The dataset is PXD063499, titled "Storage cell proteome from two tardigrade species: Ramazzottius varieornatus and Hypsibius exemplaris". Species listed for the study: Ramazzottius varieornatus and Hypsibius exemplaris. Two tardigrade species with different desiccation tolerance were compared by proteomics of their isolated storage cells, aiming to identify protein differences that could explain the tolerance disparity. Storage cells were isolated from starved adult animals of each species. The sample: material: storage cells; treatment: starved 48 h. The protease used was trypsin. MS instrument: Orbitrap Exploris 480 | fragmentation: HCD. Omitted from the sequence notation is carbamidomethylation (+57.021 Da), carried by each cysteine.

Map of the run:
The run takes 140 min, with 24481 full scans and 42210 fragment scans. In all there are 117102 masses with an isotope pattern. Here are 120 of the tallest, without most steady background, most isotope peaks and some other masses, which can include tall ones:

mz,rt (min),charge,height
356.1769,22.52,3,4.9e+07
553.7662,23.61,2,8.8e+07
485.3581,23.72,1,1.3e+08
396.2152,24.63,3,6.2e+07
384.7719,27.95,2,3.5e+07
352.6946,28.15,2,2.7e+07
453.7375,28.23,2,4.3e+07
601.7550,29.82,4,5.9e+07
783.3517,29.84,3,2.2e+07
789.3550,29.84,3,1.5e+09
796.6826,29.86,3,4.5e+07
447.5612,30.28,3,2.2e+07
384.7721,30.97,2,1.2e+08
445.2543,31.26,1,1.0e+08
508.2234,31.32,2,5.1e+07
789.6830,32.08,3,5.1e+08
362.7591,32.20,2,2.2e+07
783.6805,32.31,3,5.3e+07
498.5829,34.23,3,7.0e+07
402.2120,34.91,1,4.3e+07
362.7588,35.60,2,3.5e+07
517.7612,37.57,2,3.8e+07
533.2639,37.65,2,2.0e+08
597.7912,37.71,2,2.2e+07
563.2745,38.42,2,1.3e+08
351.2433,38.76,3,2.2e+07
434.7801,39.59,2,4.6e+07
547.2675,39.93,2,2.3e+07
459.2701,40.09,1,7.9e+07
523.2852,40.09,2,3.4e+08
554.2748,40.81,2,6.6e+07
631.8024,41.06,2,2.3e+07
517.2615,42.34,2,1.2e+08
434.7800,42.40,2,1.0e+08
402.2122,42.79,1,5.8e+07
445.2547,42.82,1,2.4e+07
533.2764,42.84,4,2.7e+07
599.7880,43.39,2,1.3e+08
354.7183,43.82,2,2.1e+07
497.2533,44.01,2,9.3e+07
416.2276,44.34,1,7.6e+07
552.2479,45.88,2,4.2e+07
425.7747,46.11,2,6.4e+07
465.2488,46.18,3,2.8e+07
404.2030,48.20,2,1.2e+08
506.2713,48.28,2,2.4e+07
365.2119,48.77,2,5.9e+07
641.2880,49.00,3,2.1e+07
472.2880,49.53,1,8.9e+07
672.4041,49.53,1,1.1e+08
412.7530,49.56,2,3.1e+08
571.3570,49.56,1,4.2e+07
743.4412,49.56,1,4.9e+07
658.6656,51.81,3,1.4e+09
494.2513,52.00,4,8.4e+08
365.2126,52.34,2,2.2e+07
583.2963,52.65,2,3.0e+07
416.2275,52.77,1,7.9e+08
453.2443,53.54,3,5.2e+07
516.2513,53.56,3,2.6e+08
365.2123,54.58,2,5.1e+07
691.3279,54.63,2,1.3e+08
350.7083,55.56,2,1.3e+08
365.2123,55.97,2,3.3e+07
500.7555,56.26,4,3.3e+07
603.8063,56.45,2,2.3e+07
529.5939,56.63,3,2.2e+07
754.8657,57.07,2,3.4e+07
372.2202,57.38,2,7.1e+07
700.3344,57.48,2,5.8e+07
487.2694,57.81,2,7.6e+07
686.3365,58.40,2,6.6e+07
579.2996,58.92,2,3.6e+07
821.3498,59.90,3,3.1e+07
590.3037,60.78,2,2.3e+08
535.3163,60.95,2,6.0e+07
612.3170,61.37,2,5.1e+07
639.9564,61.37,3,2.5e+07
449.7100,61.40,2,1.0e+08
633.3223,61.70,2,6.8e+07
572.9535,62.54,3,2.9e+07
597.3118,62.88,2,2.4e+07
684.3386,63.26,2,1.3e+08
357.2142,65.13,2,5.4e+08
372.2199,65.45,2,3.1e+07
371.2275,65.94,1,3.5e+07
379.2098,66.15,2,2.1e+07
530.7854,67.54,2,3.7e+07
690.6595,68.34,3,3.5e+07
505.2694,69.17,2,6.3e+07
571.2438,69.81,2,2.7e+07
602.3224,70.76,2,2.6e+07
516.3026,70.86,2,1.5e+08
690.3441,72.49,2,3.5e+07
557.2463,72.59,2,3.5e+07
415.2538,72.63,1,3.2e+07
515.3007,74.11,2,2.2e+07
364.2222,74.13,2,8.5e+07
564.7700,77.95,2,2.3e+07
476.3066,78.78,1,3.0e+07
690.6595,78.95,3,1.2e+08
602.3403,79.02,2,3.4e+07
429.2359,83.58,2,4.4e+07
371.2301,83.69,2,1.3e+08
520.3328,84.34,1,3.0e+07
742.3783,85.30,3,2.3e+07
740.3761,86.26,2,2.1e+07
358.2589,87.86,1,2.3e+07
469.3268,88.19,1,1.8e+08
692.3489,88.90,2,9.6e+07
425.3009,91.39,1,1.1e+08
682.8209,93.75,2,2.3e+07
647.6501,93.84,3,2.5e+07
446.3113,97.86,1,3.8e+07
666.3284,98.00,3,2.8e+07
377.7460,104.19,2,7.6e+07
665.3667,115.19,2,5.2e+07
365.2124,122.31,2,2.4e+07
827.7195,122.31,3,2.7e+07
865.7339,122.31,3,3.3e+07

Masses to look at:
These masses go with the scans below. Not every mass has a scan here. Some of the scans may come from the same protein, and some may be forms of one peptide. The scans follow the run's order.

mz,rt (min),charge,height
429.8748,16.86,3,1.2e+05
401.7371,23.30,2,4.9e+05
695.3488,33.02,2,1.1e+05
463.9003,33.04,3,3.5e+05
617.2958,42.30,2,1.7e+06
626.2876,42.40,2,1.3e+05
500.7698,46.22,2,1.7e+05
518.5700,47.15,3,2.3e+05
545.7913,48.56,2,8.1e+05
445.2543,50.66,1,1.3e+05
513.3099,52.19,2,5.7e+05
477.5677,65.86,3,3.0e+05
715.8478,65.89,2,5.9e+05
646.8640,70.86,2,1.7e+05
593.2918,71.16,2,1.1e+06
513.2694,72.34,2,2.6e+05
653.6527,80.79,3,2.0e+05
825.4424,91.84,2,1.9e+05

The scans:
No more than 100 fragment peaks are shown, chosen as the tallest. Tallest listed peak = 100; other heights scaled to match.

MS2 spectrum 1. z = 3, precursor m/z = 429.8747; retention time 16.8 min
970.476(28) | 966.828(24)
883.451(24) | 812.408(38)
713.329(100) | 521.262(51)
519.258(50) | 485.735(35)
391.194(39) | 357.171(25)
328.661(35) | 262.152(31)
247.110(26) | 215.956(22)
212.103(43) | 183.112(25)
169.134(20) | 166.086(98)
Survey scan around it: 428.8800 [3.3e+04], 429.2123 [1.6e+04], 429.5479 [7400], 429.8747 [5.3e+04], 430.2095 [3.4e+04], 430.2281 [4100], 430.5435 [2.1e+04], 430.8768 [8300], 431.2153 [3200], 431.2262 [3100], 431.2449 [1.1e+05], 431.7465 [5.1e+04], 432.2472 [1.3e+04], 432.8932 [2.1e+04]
Matched peaks: y_6 = 713.329; y_10²⁺ = 521.262; y_4 = 519.258; y_3 = 391.194; y_7 = 812.408; y_9²⁺ = 485.735; y_5²⁺ = 328.661; y_2 = 262.152; y_9 = 970.476; b_2 = 247.110; b_2-CH4SO = 183.112; y_6²⁺ = 357.171; y_8 = 883.451
Top hit: VM[Oxidation]ASAVGHQESR (near certain, 99%)
From: Uncharacterized protein (BV898_01671, A0A1W0XBE8)

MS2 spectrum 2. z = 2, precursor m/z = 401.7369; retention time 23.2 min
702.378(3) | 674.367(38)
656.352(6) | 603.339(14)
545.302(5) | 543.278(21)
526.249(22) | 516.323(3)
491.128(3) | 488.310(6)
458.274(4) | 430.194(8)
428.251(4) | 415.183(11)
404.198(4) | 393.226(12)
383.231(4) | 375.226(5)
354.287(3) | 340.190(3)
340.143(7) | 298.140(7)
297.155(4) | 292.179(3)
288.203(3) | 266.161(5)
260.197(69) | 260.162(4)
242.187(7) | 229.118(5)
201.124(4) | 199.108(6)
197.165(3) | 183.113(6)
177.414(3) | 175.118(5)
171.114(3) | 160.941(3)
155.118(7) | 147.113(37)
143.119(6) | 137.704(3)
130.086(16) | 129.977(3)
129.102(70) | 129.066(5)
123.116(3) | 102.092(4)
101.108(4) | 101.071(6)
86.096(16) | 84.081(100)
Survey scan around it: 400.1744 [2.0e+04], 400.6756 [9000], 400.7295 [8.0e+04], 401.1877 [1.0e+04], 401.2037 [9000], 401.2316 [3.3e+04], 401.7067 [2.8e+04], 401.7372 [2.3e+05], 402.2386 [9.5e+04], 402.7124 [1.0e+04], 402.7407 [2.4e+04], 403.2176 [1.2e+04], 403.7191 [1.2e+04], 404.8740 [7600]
Matched peaks: immonium K-NH3 = 84.081; y_1-H2O = 129.102; y_2 = 260.197; y_6 = 674.367; y_1 = 147.113; b_5-NH3 = 526.249; b_5 = 543.278; immonium L/I = 86.096; y_1-NH3 = 130.086; y_5 = 603.339; precursor-NH3²⁺ = 393.226; ADID internal = 415.183; b_3-NH3 = 298.140; y_2-H2O = 242.187; b_6 = 656.352; y_4 = 488.310; b_2-NH3 = 183.113; y_3 = 375.226; DI internal = 229.118; b_4 = 428.251; a_1 = 101.108; DI-CO internal = 201.124; b_3-H2O = 297.155
Top hit: KADIDLK (near certain, 99%)
From: Small ribosomal subunit protein uS13 (RvY_07609-1, A0A1D1V5E8, Ramazzottius varieornatus)

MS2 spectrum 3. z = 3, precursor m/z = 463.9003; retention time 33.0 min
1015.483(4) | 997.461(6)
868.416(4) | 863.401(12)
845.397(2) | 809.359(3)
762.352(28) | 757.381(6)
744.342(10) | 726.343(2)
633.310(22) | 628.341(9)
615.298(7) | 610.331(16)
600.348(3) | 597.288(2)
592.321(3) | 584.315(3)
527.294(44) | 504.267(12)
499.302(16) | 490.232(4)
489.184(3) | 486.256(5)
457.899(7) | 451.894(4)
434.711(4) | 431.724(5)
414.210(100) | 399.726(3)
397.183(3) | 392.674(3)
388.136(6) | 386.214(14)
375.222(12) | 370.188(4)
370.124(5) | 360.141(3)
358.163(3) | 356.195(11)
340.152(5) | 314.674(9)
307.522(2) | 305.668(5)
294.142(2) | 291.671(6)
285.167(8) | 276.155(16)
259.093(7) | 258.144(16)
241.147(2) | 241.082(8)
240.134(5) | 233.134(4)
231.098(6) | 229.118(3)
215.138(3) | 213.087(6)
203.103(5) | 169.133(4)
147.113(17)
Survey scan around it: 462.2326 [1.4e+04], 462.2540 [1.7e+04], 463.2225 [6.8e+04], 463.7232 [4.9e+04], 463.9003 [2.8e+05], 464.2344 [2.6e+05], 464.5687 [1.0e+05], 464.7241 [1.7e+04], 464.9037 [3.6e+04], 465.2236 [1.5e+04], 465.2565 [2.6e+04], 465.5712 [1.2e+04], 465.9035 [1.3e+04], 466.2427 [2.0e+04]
Matched peaks: b_4 = 414.210; b_5 = 527.294; y_6 = 762.352; y_5 = 633.310; y_1 = 147.113; y_2 = 276.155; b_6-H2O = 610.331; a_5 = 499.302; y_2-H2O = 258.144; a_4 = 386.214; y_4 = 504.267; y_3 = 375.222; y_7 = 863.401; y_6-H2O = 744.342; b_6²⁺ = 314.674; b_6 = 628.341; b_3 = 285.167; EE-H2O internal = 241.082; y_5-H2O = 615.298; EE internal = 259.093; precursor-H2O³⁺ = 457.899; TE internal = 231.098; b_7 = 757.381; TE-H2O internal = 213.087; EEE internal = 388.136; b_9-H2O = 997.461; EEE-H2O internal = 370.124; TE-CO internal = 203.103; b_6-H2O²⁺ = 305.668; y_4-H2O = 486.256; EEV-H2O internal = 340.152; b_8-H2O²⁺ = 434.711; b_8-H2O = 868.416; b_7-H2O²⁺ = 370.188; a_6 = 600.348; TEEE internal = 489.184; b_4-NH3 = 397.183; EV internal = 229.118; EEV internal = 358.163; TEE internal = 360.141; LT internal = 215.138
Top hit: RAGELTEEEVEK (near certain, 99%)
From: Small ribosomal subunit protein uS13 (RvY_07609-1, A0A1D1V5E8, Ramazzottius varieornatus)

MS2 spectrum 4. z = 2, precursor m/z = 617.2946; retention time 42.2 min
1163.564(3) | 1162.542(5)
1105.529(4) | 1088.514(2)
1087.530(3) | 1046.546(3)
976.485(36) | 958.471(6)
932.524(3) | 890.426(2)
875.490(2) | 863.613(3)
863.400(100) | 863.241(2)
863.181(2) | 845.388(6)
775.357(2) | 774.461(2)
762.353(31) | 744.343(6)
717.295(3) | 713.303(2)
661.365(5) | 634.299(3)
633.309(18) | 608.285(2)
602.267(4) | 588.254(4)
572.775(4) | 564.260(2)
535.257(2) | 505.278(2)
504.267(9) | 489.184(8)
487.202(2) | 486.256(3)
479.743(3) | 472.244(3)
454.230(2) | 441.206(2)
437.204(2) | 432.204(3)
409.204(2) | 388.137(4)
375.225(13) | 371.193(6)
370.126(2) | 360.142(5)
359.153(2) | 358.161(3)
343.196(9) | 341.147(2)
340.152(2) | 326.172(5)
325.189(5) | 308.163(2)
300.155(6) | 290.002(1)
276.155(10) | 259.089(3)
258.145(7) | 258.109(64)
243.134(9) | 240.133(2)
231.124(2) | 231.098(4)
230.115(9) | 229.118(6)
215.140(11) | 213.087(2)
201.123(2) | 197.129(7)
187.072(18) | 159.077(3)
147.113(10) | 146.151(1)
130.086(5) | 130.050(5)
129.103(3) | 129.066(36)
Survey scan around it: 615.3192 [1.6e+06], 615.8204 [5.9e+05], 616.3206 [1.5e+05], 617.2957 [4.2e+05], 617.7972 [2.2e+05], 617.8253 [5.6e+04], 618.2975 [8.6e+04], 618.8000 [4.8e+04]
Relative to scan 3, the neutral mass is about 156.10 Da lighter. Shared peaks include that scan's y_1, y_2, y_3, y_4, y_5, y_6 and y_7. Moved by the same mass: scan 3's b_3 to 129.066 (b_2 here), b_4 to 258.109 (b_3 here), b_5 to 371.193 (b_4 here), b_6 to 472.244 (b_5 here).
Matched peaks: y_7 = 863.400; b_3 = 258.109; b_2 = 129.066; y_8 = 976.485; y_6 = 762.353; GE internal = 187.072; y_5 = 633.309; y_3 = 375.225; LT internal = 215.140; y_2 = 276.155; y_1 = 147.113; a_3 = 230.115; y_4 = 504.267; EL internal = 243.134; a_4 = 343.196; TEEE internal = 489.184; y_2-H2O = 258.145; LT-H2O internal = 197.129; GEL internal = 300.155; y_6-H2O = 744.343; b_4 = 371.193; EV internal = 229.118; y_8-H2O = 958.471; y_7-H2O = 845.388; y_10 = 1162.542; y_1-NH3 = 130.086; TEE internal = 360.142; y_9 = 1105.529; y_10-H2O²⁺ = 572.775; TE internal = 231.098; EEE internal = 388.137; y_1-H2O = 129.103; GE-CO internal = 159.077; EEV internal = 358.161; y_8-H2O²⁺ = 479.743; y_9-H2O = 1087.530; b_5 = 472.244; y_4-H2O = 486.256; y_7²⁺ = 432.204; precursor-H2O²⁺ = 608.285; TE-H2O internal = 213.087; y_9-NH3 = 1088.514; EV-CO internal = 201.123; EEEV internal = 487.202; EEE-H2O internal = 370.126; b_5-H2O = 454.230; EEV-H2O internal = 340.152
Top hit: AGELTEEEVEK (near certain, 99%)
From: Small ribosomal subunit protein uS13 (RvY_07609-1, A0A1D1V5E8, Ramazzottius varieornatus)

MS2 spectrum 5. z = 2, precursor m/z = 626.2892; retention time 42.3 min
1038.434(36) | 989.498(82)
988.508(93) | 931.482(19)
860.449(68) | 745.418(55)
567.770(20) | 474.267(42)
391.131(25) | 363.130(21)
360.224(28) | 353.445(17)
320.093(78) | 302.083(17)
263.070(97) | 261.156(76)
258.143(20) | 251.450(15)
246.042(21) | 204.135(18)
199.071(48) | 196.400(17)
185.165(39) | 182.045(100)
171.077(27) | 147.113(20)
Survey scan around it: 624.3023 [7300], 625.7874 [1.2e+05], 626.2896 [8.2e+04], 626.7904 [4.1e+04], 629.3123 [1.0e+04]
Matched peaks: b_2 = 263.070; y_11 = 988.508; b_3 = 320.093; y_3 = 261.156; y_9 = 860.449; y_8 = 745.418; b_2-CH4SO = 199.071; y_5 = 474.267; y_4 = 360.224; b_4 = 391.131; y_1 = 147.113; y_10 = 931.482; y_2 = 204.135; b_3-H2O = 302.083
Top hit: DM[Oxidation]GADGTINVGGK picked at isotope +1 (near certain, 99%)
From: Sorbitol dehydrogenase (BV898_02263, A0A1W0X8P6)

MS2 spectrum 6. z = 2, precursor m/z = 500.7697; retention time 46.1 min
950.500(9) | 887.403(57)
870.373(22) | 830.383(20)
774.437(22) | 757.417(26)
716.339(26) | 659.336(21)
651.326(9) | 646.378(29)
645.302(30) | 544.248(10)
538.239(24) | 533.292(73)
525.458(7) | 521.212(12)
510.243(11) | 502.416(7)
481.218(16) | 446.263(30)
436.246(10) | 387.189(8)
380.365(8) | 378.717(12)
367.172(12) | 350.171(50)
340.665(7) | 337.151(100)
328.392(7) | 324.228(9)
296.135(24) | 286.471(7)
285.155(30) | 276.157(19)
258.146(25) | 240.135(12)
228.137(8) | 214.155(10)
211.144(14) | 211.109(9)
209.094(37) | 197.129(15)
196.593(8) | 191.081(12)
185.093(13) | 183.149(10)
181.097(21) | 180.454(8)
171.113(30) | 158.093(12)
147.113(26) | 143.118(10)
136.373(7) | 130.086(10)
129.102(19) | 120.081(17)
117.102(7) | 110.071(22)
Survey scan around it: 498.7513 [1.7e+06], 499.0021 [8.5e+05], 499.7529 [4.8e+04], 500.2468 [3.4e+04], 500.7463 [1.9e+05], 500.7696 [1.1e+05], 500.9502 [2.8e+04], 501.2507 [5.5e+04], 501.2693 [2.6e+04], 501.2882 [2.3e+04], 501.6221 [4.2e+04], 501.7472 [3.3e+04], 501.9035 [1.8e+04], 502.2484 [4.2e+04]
Matched peaks: b_3-H2O = 337.151; y_5 = 533.292; b_2-H2O = 209.094; y_4 = 446.263; y_6 = 646.378; y_1 = 147.113; y_7-NH3 = 757.417; y_2-H2O = 258.146; y_7 = 774.437; y_2 = 276.157; y_1-H2O = 129.102; y_7-H2O²⁺ = 378.717; y_8²⁺ = 436.246; y_1-NH3 = 130.086; SGIE internal = 387.189
Top hit: EPQLSGIEK (near certain, 99%)
From: Cystatin domain-containing protein (BV898_15237, A0A9X6NA92)

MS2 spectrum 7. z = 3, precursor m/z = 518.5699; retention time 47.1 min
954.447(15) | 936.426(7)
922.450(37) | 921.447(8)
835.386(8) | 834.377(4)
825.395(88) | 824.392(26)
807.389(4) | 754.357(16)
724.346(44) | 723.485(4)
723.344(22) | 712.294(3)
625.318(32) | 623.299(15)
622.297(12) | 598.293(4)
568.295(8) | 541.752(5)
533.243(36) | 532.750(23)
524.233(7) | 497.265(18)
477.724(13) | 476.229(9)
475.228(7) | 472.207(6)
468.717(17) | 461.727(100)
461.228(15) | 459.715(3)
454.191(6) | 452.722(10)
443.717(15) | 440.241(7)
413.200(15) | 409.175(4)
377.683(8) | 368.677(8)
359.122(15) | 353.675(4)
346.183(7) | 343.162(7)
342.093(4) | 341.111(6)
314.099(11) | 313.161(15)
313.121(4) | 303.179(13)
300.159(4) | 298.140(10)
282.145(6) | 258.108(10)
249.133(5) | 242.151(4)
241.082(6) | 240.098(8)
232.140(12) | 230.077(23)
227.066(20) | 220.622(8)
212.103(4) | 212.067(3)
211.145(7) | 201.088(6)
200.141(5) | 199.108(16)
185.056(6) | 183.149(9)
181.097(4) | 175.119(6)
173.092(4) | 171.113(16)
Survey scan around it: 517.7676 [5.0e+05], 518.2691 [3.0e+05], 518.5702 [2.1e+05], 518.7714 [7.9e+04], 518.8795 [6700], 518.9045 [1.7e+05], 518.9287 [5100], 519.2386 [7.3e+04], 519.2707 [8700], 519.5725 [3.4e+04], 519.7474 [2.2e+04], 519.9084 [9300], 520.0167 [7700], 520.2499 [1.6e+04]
Matched peaks: y_9 = 825.395; y_11-NH3²⁺ = 533.243; y_7 = 625.318; y_11-H2O²⁺ = 532.750; DN internal = 230.077; b_2-H2O = 227.066; y_5 = 497.265; y_10-H2O²⁺ = 468.717; y_8 = 754.357; y_7²⁺ = 313.161; b_3 = 359.122; y_9²⁺ = 413.200; y_10 = 954.447; y_3 = 303.179; y_10²⁺ = 477.724; y_2 = 232.140; QE internal = 258.108; QE-H2O internal = 240.098; y_6 = 568.295; y_8-H2O²⁺ = 368.677; y_4²⁺ = 220.622; y_8²⁺ = 377.683; DNL internal = 343.162; y_4 = 440.241; y_10-H2O = 936.426; b_4-H2O = 454.191; b_4 = 472.207; EA internal = 201.088; b_3-H2O = 341.111; y_1 = 175.119; y_5²⁺ = 249.133; y_11²⁺ = 541.752; y_12²⁺ = 598.293; LQ internal = 242.151; b_3-NH3 = 342.093; y_9-H2O = 807.389; EA-CO internal = 173.092
Top hit: [Acetyl]-SDNLQEAEGAGHAGR (near certain, 99%)
From: Cystatin domain-containing protein (BV898_15237, A0A9X6NA92)
Likely co-fragmented peptide: IPTTFENGR [z=2] - b_2 = 211.145; y_3 = 346.183; y_4 = 475.228; y_5 = 622.297; y_6 = 723.344; y_7 = 824.392; y_8 = 921.447

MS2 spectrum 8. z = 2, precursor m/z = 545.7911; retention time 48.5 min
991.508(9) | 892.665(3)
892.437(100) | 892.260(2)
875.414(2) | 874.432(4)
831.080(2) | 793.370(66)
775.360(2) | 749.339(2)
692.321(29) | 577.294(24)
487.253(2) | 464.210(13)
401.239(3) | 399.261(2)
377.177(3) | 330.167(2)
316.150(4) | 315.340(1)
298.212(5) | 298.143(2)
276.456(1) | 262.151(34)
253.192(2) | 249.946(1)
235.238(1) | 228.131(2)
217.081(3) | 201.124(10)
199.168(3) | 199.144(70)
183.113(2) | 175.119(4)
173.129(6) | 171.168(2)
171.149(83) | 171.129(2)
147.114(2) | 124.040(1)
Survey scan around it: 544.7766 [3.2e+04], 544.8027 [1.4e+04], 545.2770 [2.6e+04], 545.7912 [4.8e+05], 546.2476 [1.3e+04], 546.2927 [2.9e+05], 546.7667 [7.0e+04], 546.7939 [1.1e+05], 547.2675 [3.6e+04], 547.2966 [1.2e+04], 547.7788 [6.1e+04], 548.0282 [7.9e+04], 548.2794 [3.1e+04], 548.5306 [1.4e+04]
Matched peaks: y_8 = 892.437; a_2 = 171.149; b_2 = 199.144; y_7 = 793.370; y_2 = 262.151; y_6 = 692.321; y_5 = 577.294; y_4 = 464.210; VT internal = 201.124; y_9 = 991.508; VT-CO internal = 173.129; b_3 = 298.212; y_8-H2O = 874.432; VTD internal = 316.150; y_1 = 175.119; y_3 = 377.177; TD internal = 217.081; y_8-NH3 = 875.414; b_4 = 399.261; VTD-H2O internal = 298.143; TDI internal = 330.167; y_9-H2O²⁺ = 487.253; VT-H2O internal = 183.113; y_7-H2O = 775.360
Top hit: VVVTDISDSR (near certain, 99%)
From: Sorbitol dehydrogenase (BV898_02263, A0A1W0X8P6)

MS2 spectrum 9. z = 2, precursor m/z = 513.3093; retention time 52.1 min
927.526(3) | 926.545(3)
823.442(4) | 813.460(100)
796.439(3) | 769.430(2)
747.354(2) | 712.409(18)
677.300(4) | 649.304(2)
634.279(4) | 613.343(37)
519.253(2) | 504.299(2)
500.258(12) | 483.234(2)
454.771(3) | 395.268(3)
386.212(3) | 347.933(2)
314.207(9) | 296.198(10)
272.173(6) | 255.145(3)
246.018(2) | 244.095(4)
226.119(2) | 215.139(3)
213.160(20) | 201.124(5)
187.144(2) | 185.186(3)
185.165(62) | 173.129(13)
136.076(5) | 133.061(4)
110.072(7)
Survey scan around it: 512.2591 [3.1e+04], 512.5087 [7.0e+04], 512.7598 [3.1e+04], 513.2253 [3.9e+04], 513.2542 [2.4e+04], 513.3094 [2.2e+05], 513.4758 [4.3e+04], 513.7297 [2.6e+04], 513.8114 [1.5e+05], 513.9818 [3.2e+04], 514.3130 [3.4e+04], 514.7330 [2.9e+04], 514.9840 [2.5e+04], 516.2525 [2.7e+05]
Matched peaks: y_7 = 813.460; a_2 = 185.165; y_5 = 613.343; b_2 = 213.160; y_6 = 712.409; TV-CO internal = 173.129; y_4 = 500.258; b_3-H2O = 296.198; b_3 = 314.207; y_2 = 272.173; TV internal = 201.124; y_8-H2O²⁺ = 454.771; y_7-NH3 = 796.439; y_8 = 926.545; y_2-NH3 = 255.145; IT internal = 215.139; b_4-H2O = 395.268; y_3 = 386.212; y_4-NH3 = 483.234; IT-CO internal = 187.144; precursor-H2O²⁺ = 504.299
Top hit: VITVLNNPR (near certain, 99%)
From: Small ribosomal subunit protein uS13 (RvY_07609-1, A0A1D1V5E8, Ramazzottius varieornatus)

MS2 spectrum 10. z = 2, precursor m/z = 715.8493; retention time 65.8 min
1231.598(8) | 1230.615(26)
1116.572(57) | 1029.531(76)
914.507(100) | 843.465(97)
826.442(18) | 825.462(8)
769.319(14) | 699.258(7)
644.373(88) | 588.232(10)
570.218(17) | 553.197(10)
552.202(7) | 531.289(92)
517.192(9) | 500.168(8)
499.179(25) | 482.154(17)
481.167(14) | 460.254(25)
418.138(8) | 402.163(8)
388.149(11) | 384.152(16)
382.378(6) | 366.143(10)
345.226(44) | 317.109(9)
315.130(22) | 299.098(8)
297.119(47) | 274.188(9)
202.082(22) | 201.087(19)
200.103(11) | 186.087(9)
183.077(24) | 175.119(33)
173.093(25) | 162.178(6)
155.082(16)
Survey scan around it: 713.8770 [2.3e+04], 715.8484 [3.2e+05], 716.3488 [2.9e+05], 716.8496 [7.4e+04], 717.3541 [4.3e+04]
Matched peaks: y_9 = 914.507; y_8 = 843.465; y_5 = 531.289; y_6 = 644.373; y_10 = 1029.531; y_11 = 1116.572; b_3-H2O = 297.119; y_3 = 345.226; y_1 = 175.119; y_12 = 1230.615; y_4 = 460.254; b_5-H2O = 499.179; a_2 = 173.093; b_2-H2O = 183.077; NS internal = 202.082; b_3 = 315.130; b_2 = 201.087; y_8-NH3 = 826.442; b_6-H2O = 570.218; b_4-H2O = 384.152; b_8-H2O = 769.319; AQ internal = 200.103; ANSD internal = 388.149; b_6 = 588.232; AN internal = 186.087; y_2 = 274.188; b_5 = 517.192; NSD internal = 317.109; NSD-H2O internal = 299.098; b_5-NH3 = 500.168; y_8-H2O = 825.462; b_4 = 402.163; b_7-NH3 = 699.258
Top hit: EANSDAQAIADAVR (near certain, 99%)
From: Cystatin domain-containing protein (BV898_15237, A0A9X6NA92)

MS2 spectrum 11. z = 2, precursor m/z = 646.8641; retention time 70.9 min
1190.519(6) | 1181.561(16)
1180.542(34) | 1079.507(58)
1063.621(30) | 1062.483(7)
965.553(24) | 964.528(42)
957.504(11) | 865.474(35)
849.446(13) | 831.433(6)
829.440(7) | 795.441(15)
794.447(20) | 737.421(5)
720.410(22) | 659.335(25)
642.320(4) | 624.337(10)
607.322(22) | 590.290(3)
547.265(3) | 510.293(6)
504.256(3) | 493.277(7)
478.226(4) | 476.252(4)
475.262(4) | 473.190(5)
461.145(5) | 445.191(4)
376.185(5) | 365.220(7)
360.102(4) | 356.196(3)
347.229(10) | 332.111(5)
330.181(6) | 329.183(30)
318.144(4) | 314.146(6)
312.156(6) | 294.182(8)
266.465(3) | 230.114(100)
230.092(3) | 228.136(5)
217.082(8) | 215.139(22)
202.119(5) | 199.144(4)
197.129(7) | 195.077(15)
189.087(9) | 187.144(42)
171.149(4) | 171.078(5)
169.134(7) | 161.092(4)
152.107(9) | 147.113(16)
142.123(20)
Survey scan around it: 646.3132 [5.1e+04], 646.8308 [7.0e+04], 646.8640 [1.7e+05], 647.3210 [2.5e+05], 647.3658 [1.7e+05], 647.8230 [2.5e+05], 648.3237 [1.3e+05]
Matched peaks: b_2 = 230.114; y_8 = 865.474; b_3 = 329.183; y_10 = 1063.621; y_7 = 794.447; y_1 = 147.113; y_5 = 624.337; y_3 = 347.229; b_3-NH3 = 312.156; y_4 = 510.293; VAG internal = 228.136; a_2 = 202.119; y_6 = 737.421; AGIN internal = 356.196
Top hit: TQVVAGINYSLK (near certain, 99%)
From: Cystatin domain-containing protein (BV898_15237, A0A9X6NA92)

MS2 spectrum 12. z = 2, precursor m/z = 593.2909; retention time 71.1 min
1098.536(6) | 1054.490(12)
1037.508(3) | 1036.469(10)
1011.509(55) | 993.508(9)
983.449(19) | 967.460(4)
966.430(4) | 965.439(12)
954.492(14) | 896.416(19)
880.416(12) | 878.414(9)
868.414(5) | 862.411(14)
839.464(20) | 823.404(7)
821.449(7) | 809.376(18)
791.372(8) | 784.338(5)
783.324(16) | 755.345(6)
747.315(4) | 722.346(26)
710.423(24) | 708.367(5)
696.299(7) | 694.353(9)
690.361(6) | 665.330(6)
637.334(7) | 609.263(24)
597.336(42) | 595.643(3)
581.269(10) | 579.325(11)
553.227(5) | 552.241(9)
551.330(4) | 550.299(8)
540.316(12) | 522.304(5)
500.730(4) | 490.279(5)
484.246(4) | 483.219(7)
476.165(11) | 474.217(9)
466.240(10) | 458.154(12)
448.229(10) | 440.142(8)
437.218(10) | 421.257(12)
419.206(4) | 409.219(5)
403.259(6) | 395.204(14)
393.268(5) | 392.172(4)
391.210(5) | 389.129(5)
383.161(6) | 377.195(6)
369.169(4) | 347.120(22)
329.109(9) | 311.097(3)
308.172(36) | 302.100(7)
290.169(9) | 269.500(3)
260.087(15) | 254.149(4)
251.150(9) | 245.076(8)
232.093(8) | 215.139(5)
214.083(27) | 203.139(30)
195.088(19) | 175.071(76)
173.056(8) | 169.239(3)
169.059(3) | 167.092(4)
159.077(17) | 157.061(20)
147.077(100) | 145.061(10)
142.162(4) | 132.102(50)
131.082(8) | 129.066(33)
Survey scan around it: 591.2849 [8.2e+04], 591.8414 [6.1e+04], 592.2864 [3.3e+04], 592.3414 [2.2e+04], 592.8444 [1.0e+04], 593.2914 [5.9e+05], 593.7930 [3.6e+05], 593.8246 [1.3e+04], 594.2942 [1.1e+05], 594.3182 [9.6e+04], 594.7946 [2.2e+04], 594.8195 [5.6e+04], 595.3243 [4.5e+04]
Matched peaks: a_2 = 147.077; b_2 = 175.071; y_10 = 1011.509; y_1 = 132.102; y_6 = 597.336; IGH internal = 308.172; y_2 = 203.139; b_3-H2O = 214.083; y_7 = 710.423; b_4 = 347.120; b_2-H2O = 157.061; y_8 = 839.464; b_10 = 983.449; b_9 = 896.416; GH internal = 195.088; SA internal = 159.077; b_8 = 783.324; SGD internal = 260.087; y_9 = 954.492; GHIS internal = 395.204; b_11 = 1054.490; b_10-H2O = 965.439; y_5 = 540.316; b_5-H2O = 458.154; IGHI internal = 421.257; y_6-H2O = 579.325; b_5 = 476.165; SG internal = 145.061; b_11-H2O = 1036.469; EIGH internal = 437.218; HI internal = 251.150; y_3 = 290.169; b_9-H2O = 878.414; b_4-H2O = 329.109; y_10-H2O = 993.508; SA-CO internal = 131.082; b_3 = 232.093; DE internal = 245.076; GD internal = 173.056; b_10-H2O²⁺ = 483.219; y_8-H2O = 821.449; GDE internal = 302.100; y_4 = 403.259; y_11 = 1098.536; b_8-H2O²⁺ = 383.161; y_5-H2O = 522.304; a_9 = 868.414; HISA internal = 409.219; SGDE internal = 389.129; GH-CO internal = 167.092; b_8²⁺ = 392.172
Top hit: SSGDEIGHISAL (near certain, 99%)
From: Cystatin domain-containing protein (BV898_15237, A0A9X6NA92)

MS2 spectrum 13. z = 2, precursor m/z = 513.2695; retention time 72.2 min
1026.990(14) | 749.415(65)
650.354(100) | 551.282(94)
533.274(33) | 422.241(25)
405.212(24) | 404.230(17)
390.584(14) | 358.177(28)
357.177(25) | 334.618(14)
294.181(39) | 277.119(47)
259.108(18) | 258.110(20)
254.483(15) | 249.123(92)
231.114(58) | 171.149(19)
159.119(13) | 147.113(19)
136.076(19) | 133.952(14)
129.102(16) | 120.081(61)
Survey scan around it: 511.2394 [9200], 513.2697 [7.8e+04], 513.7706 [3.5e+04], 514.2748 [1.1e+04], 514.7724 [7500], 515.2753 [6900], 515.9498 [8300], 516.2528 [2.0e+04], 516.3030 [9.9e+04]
Matched peaks: y_5 = 650.354; y_4 = 551.282; a_2 = 249.123; y_6 = 749.415; immonium F = 120.081; b_2 = 277.119; y_2 = 294.181; y_4-H2O = 533.274; b_3-H2O = 358.177; y_3 = 422.241; VEQ internal = 357.177; y_3-NH3 = 405.212; EQ internal = 258.110; y_1 = 147.113; b_2-H2O = 259.108; y_3-H2O = 404.230; y_1-H2O = 129.102
Top hit: EFVVEQFK (near certain, 99%)
From: Cystatin domain-containing protein (BV898_15237, A0A9X6NA92)

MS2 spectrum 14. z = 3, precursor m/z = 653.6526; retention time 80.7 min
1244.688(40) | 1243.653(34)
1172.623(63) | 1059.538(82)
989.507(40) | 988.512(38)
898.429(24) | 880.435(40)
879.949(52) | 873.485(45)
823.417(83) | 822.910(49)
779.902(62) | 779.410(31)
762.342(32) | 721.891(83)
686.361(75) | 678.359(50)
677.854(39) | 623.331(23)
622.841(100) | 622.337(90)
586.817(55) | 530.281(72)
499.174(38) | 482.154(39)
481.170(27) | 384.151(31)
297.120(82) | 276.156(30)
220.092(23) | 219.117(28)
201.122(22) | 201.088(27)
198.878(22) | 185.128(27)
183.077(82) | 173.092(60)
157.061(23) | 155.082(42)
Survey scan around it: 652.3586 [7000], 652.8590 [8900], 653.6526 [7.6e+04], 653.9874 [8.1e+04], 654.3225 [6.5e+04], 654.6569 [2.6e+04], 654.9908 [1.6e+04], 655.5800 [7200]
Relative to scan 10, the neutral mass is about 528.25 Da heavier. Shared peaks include scan 10's b_2. Shifted by that mass: scan 10's y_3 to 873.485 (y_8 here), y_4 to 988.512 (y_9 here), y_5 to 1059.538 (y_10 here), y_6 to 1172.623 (y_11 here).
Matched peaks: y_12²⁺ iso1 = 622.841; y_12²⁺ = 622.337; y_14²⁺ = 721.891; y_16²⁺ iso1 = 823.417; b_3-H2O = 297.120; b_2-H2O = 183.077; y_10 = 1059.538; y_13²⁺ = 686.361; y_10²⁺ = 530.281; y_11 = 1172.623; a_2 = 173.092; y_11²⁺ = 586.817; y_17²⁺ = 879.949; y_13-NH3²⁺ iso1 = 678.359; y_16²⁺ = 822.910; y_8 = 873.485; y_9 iso1 = 989.507; y_13-NH3²⁺ = 677.854; b_5-H2O = 499.174; y_9 = 988.512; y_12 = 1243.653; b_4-H2O = 384.151; y_15²⁺ = 779.410; y_2 = 276.156; b_2 = 201.088; AI internal = 185.128
Top hit: EANSDAQAIADAVRGDVEK (near certain, 99%)
From: Cystatin domain-containing protein (BV898_15237, A0A9X6NA92)

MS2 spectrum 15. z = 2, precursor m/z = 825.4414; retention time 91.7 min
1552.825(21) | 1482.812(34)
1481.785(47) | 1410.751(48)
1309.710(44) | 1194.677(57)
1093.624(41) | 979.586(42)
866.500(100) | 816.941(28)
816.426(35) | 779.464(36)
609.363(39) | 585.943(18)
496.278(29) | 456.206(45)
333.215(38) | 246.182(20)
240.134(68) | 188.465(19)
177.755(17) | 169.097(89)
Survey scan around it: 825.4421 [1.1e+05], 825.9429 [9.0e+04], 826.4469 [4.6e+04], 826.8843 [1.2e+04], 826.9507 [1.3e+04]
Matched peaks: y_8 = 866.500; b_2 = 169.097; b_3 = 240.134; y_11 = 1194.677; y_13 = 1410.751; y_14 = 1481.785; b_5 = 456.206; y_12 = 1309.710; y_9 = 979.586; y_10 = 1093.624; y_5 = 609.363; y_3 = 333.215; y_7 = 779.464; y_4 = 496.278; y_15 = 1552.825; y_2 = 246.182
Top hit: PAATDTNLSAVLYSVK (near certain, 99%)
From: Sorbitol dehydrogenase (BV898_02263, A0A1W0X8P6)

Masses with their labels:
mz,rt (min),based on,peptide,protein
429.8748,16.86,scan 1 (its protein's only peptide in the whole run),VM[Oxidation]ASAVGHQESR,Uncharacterized protein (A0A1W0XBE8) (rests on one peptide)
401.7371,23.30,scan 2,KADIDLK,Small ribosomal subunit protein uS13 (A0A1D1V5E8)
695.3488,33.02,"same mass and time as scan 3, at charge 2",RAGELTEEEVEK,Small ribosomal subunit protein uS13 (A0A1D1V5E8)
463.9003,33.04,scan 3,RAGELTEEEVEK,Small ribosomal subunit protein uS13 (A0A1D1V5E8)
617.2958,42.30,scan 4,AGELTEEEVEK,Small ribosomal subunit protein uS13 (A0A1D1V5E8)
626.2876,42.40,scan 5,DM[Oxidation]GADGTINVGGK picked at isotope +1,Sorbitol dehydrogenase (A0A1W0X8P6)
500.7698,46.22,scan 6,EPQLSGIEK,Cystatin domain-containing protein (A0A9X6NA92)
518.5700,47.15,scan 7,[Acetyl]-SDNLQEAEGAGHAGR,Cystatin domain-containing protein (A0A9X6NA92)
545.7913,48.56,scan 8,VVVTDISDSR,Sorbitol dehydrogenase (A0A1W0X8P6)
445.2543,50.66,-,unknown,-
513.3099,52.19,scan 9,VITVLNNPR,Small ribosomal subunit protein uS13 (A0A1D1V5E8)
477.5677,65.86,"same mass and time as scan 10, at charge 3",EANSDAQAIADAVR,Cystatin domain-containing protein (A0A9X6NA92)
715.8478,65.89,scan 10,EANSDAQAIADAVR,Cystatin domain-containing protein (A0A9X6NA92)
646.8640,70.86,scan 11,TQVVAGINYSLK,Cystatin domain-containing protein (A0A9X6NA92)
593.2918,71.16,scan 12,SSGDEIGHISAL,Cystatin domain-containing protein (A0A9X6NA92)
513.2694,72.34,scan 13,EFVVEQFK,Cystatin domain-containing protein (A0A9X6NA92)
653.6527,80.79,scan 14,EANSDAQAIADAVRGDVEK,Cystatin domain-containing protein (A0A9X6NA92)
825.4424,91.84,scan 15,PAATDTNLSAVLYSVK,Sorbitol dehydrogenase (A0A1W0X8P6)

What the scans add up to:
- Scans 2, 3, 4 and 9: 4 peptides of Small ribosomal subunit protein uS13 (RvY_07609-1, A0A1D1V5E8, Ramazzottius varieornatus). These scans cover residues 48-54 and 56-76 of its 155 residues.
- Scans 5, 8 and 15: 3 peptides of Sorbitol dehydrogenase (BV898_02263, A0A1W0X8P6). These scans cover residues 2-17, 199-208 and 214-226 of its 355 residues.
- Scans 6, 7, 10, 11, 12, 13 and 14: 7 peptides of Cystatin domain-containing protein (BV898_15237, A0A9X6NA92). These scans cover residues 2-16, 26-44, 52-71, 92-100 and 103-114 of its 114 residues.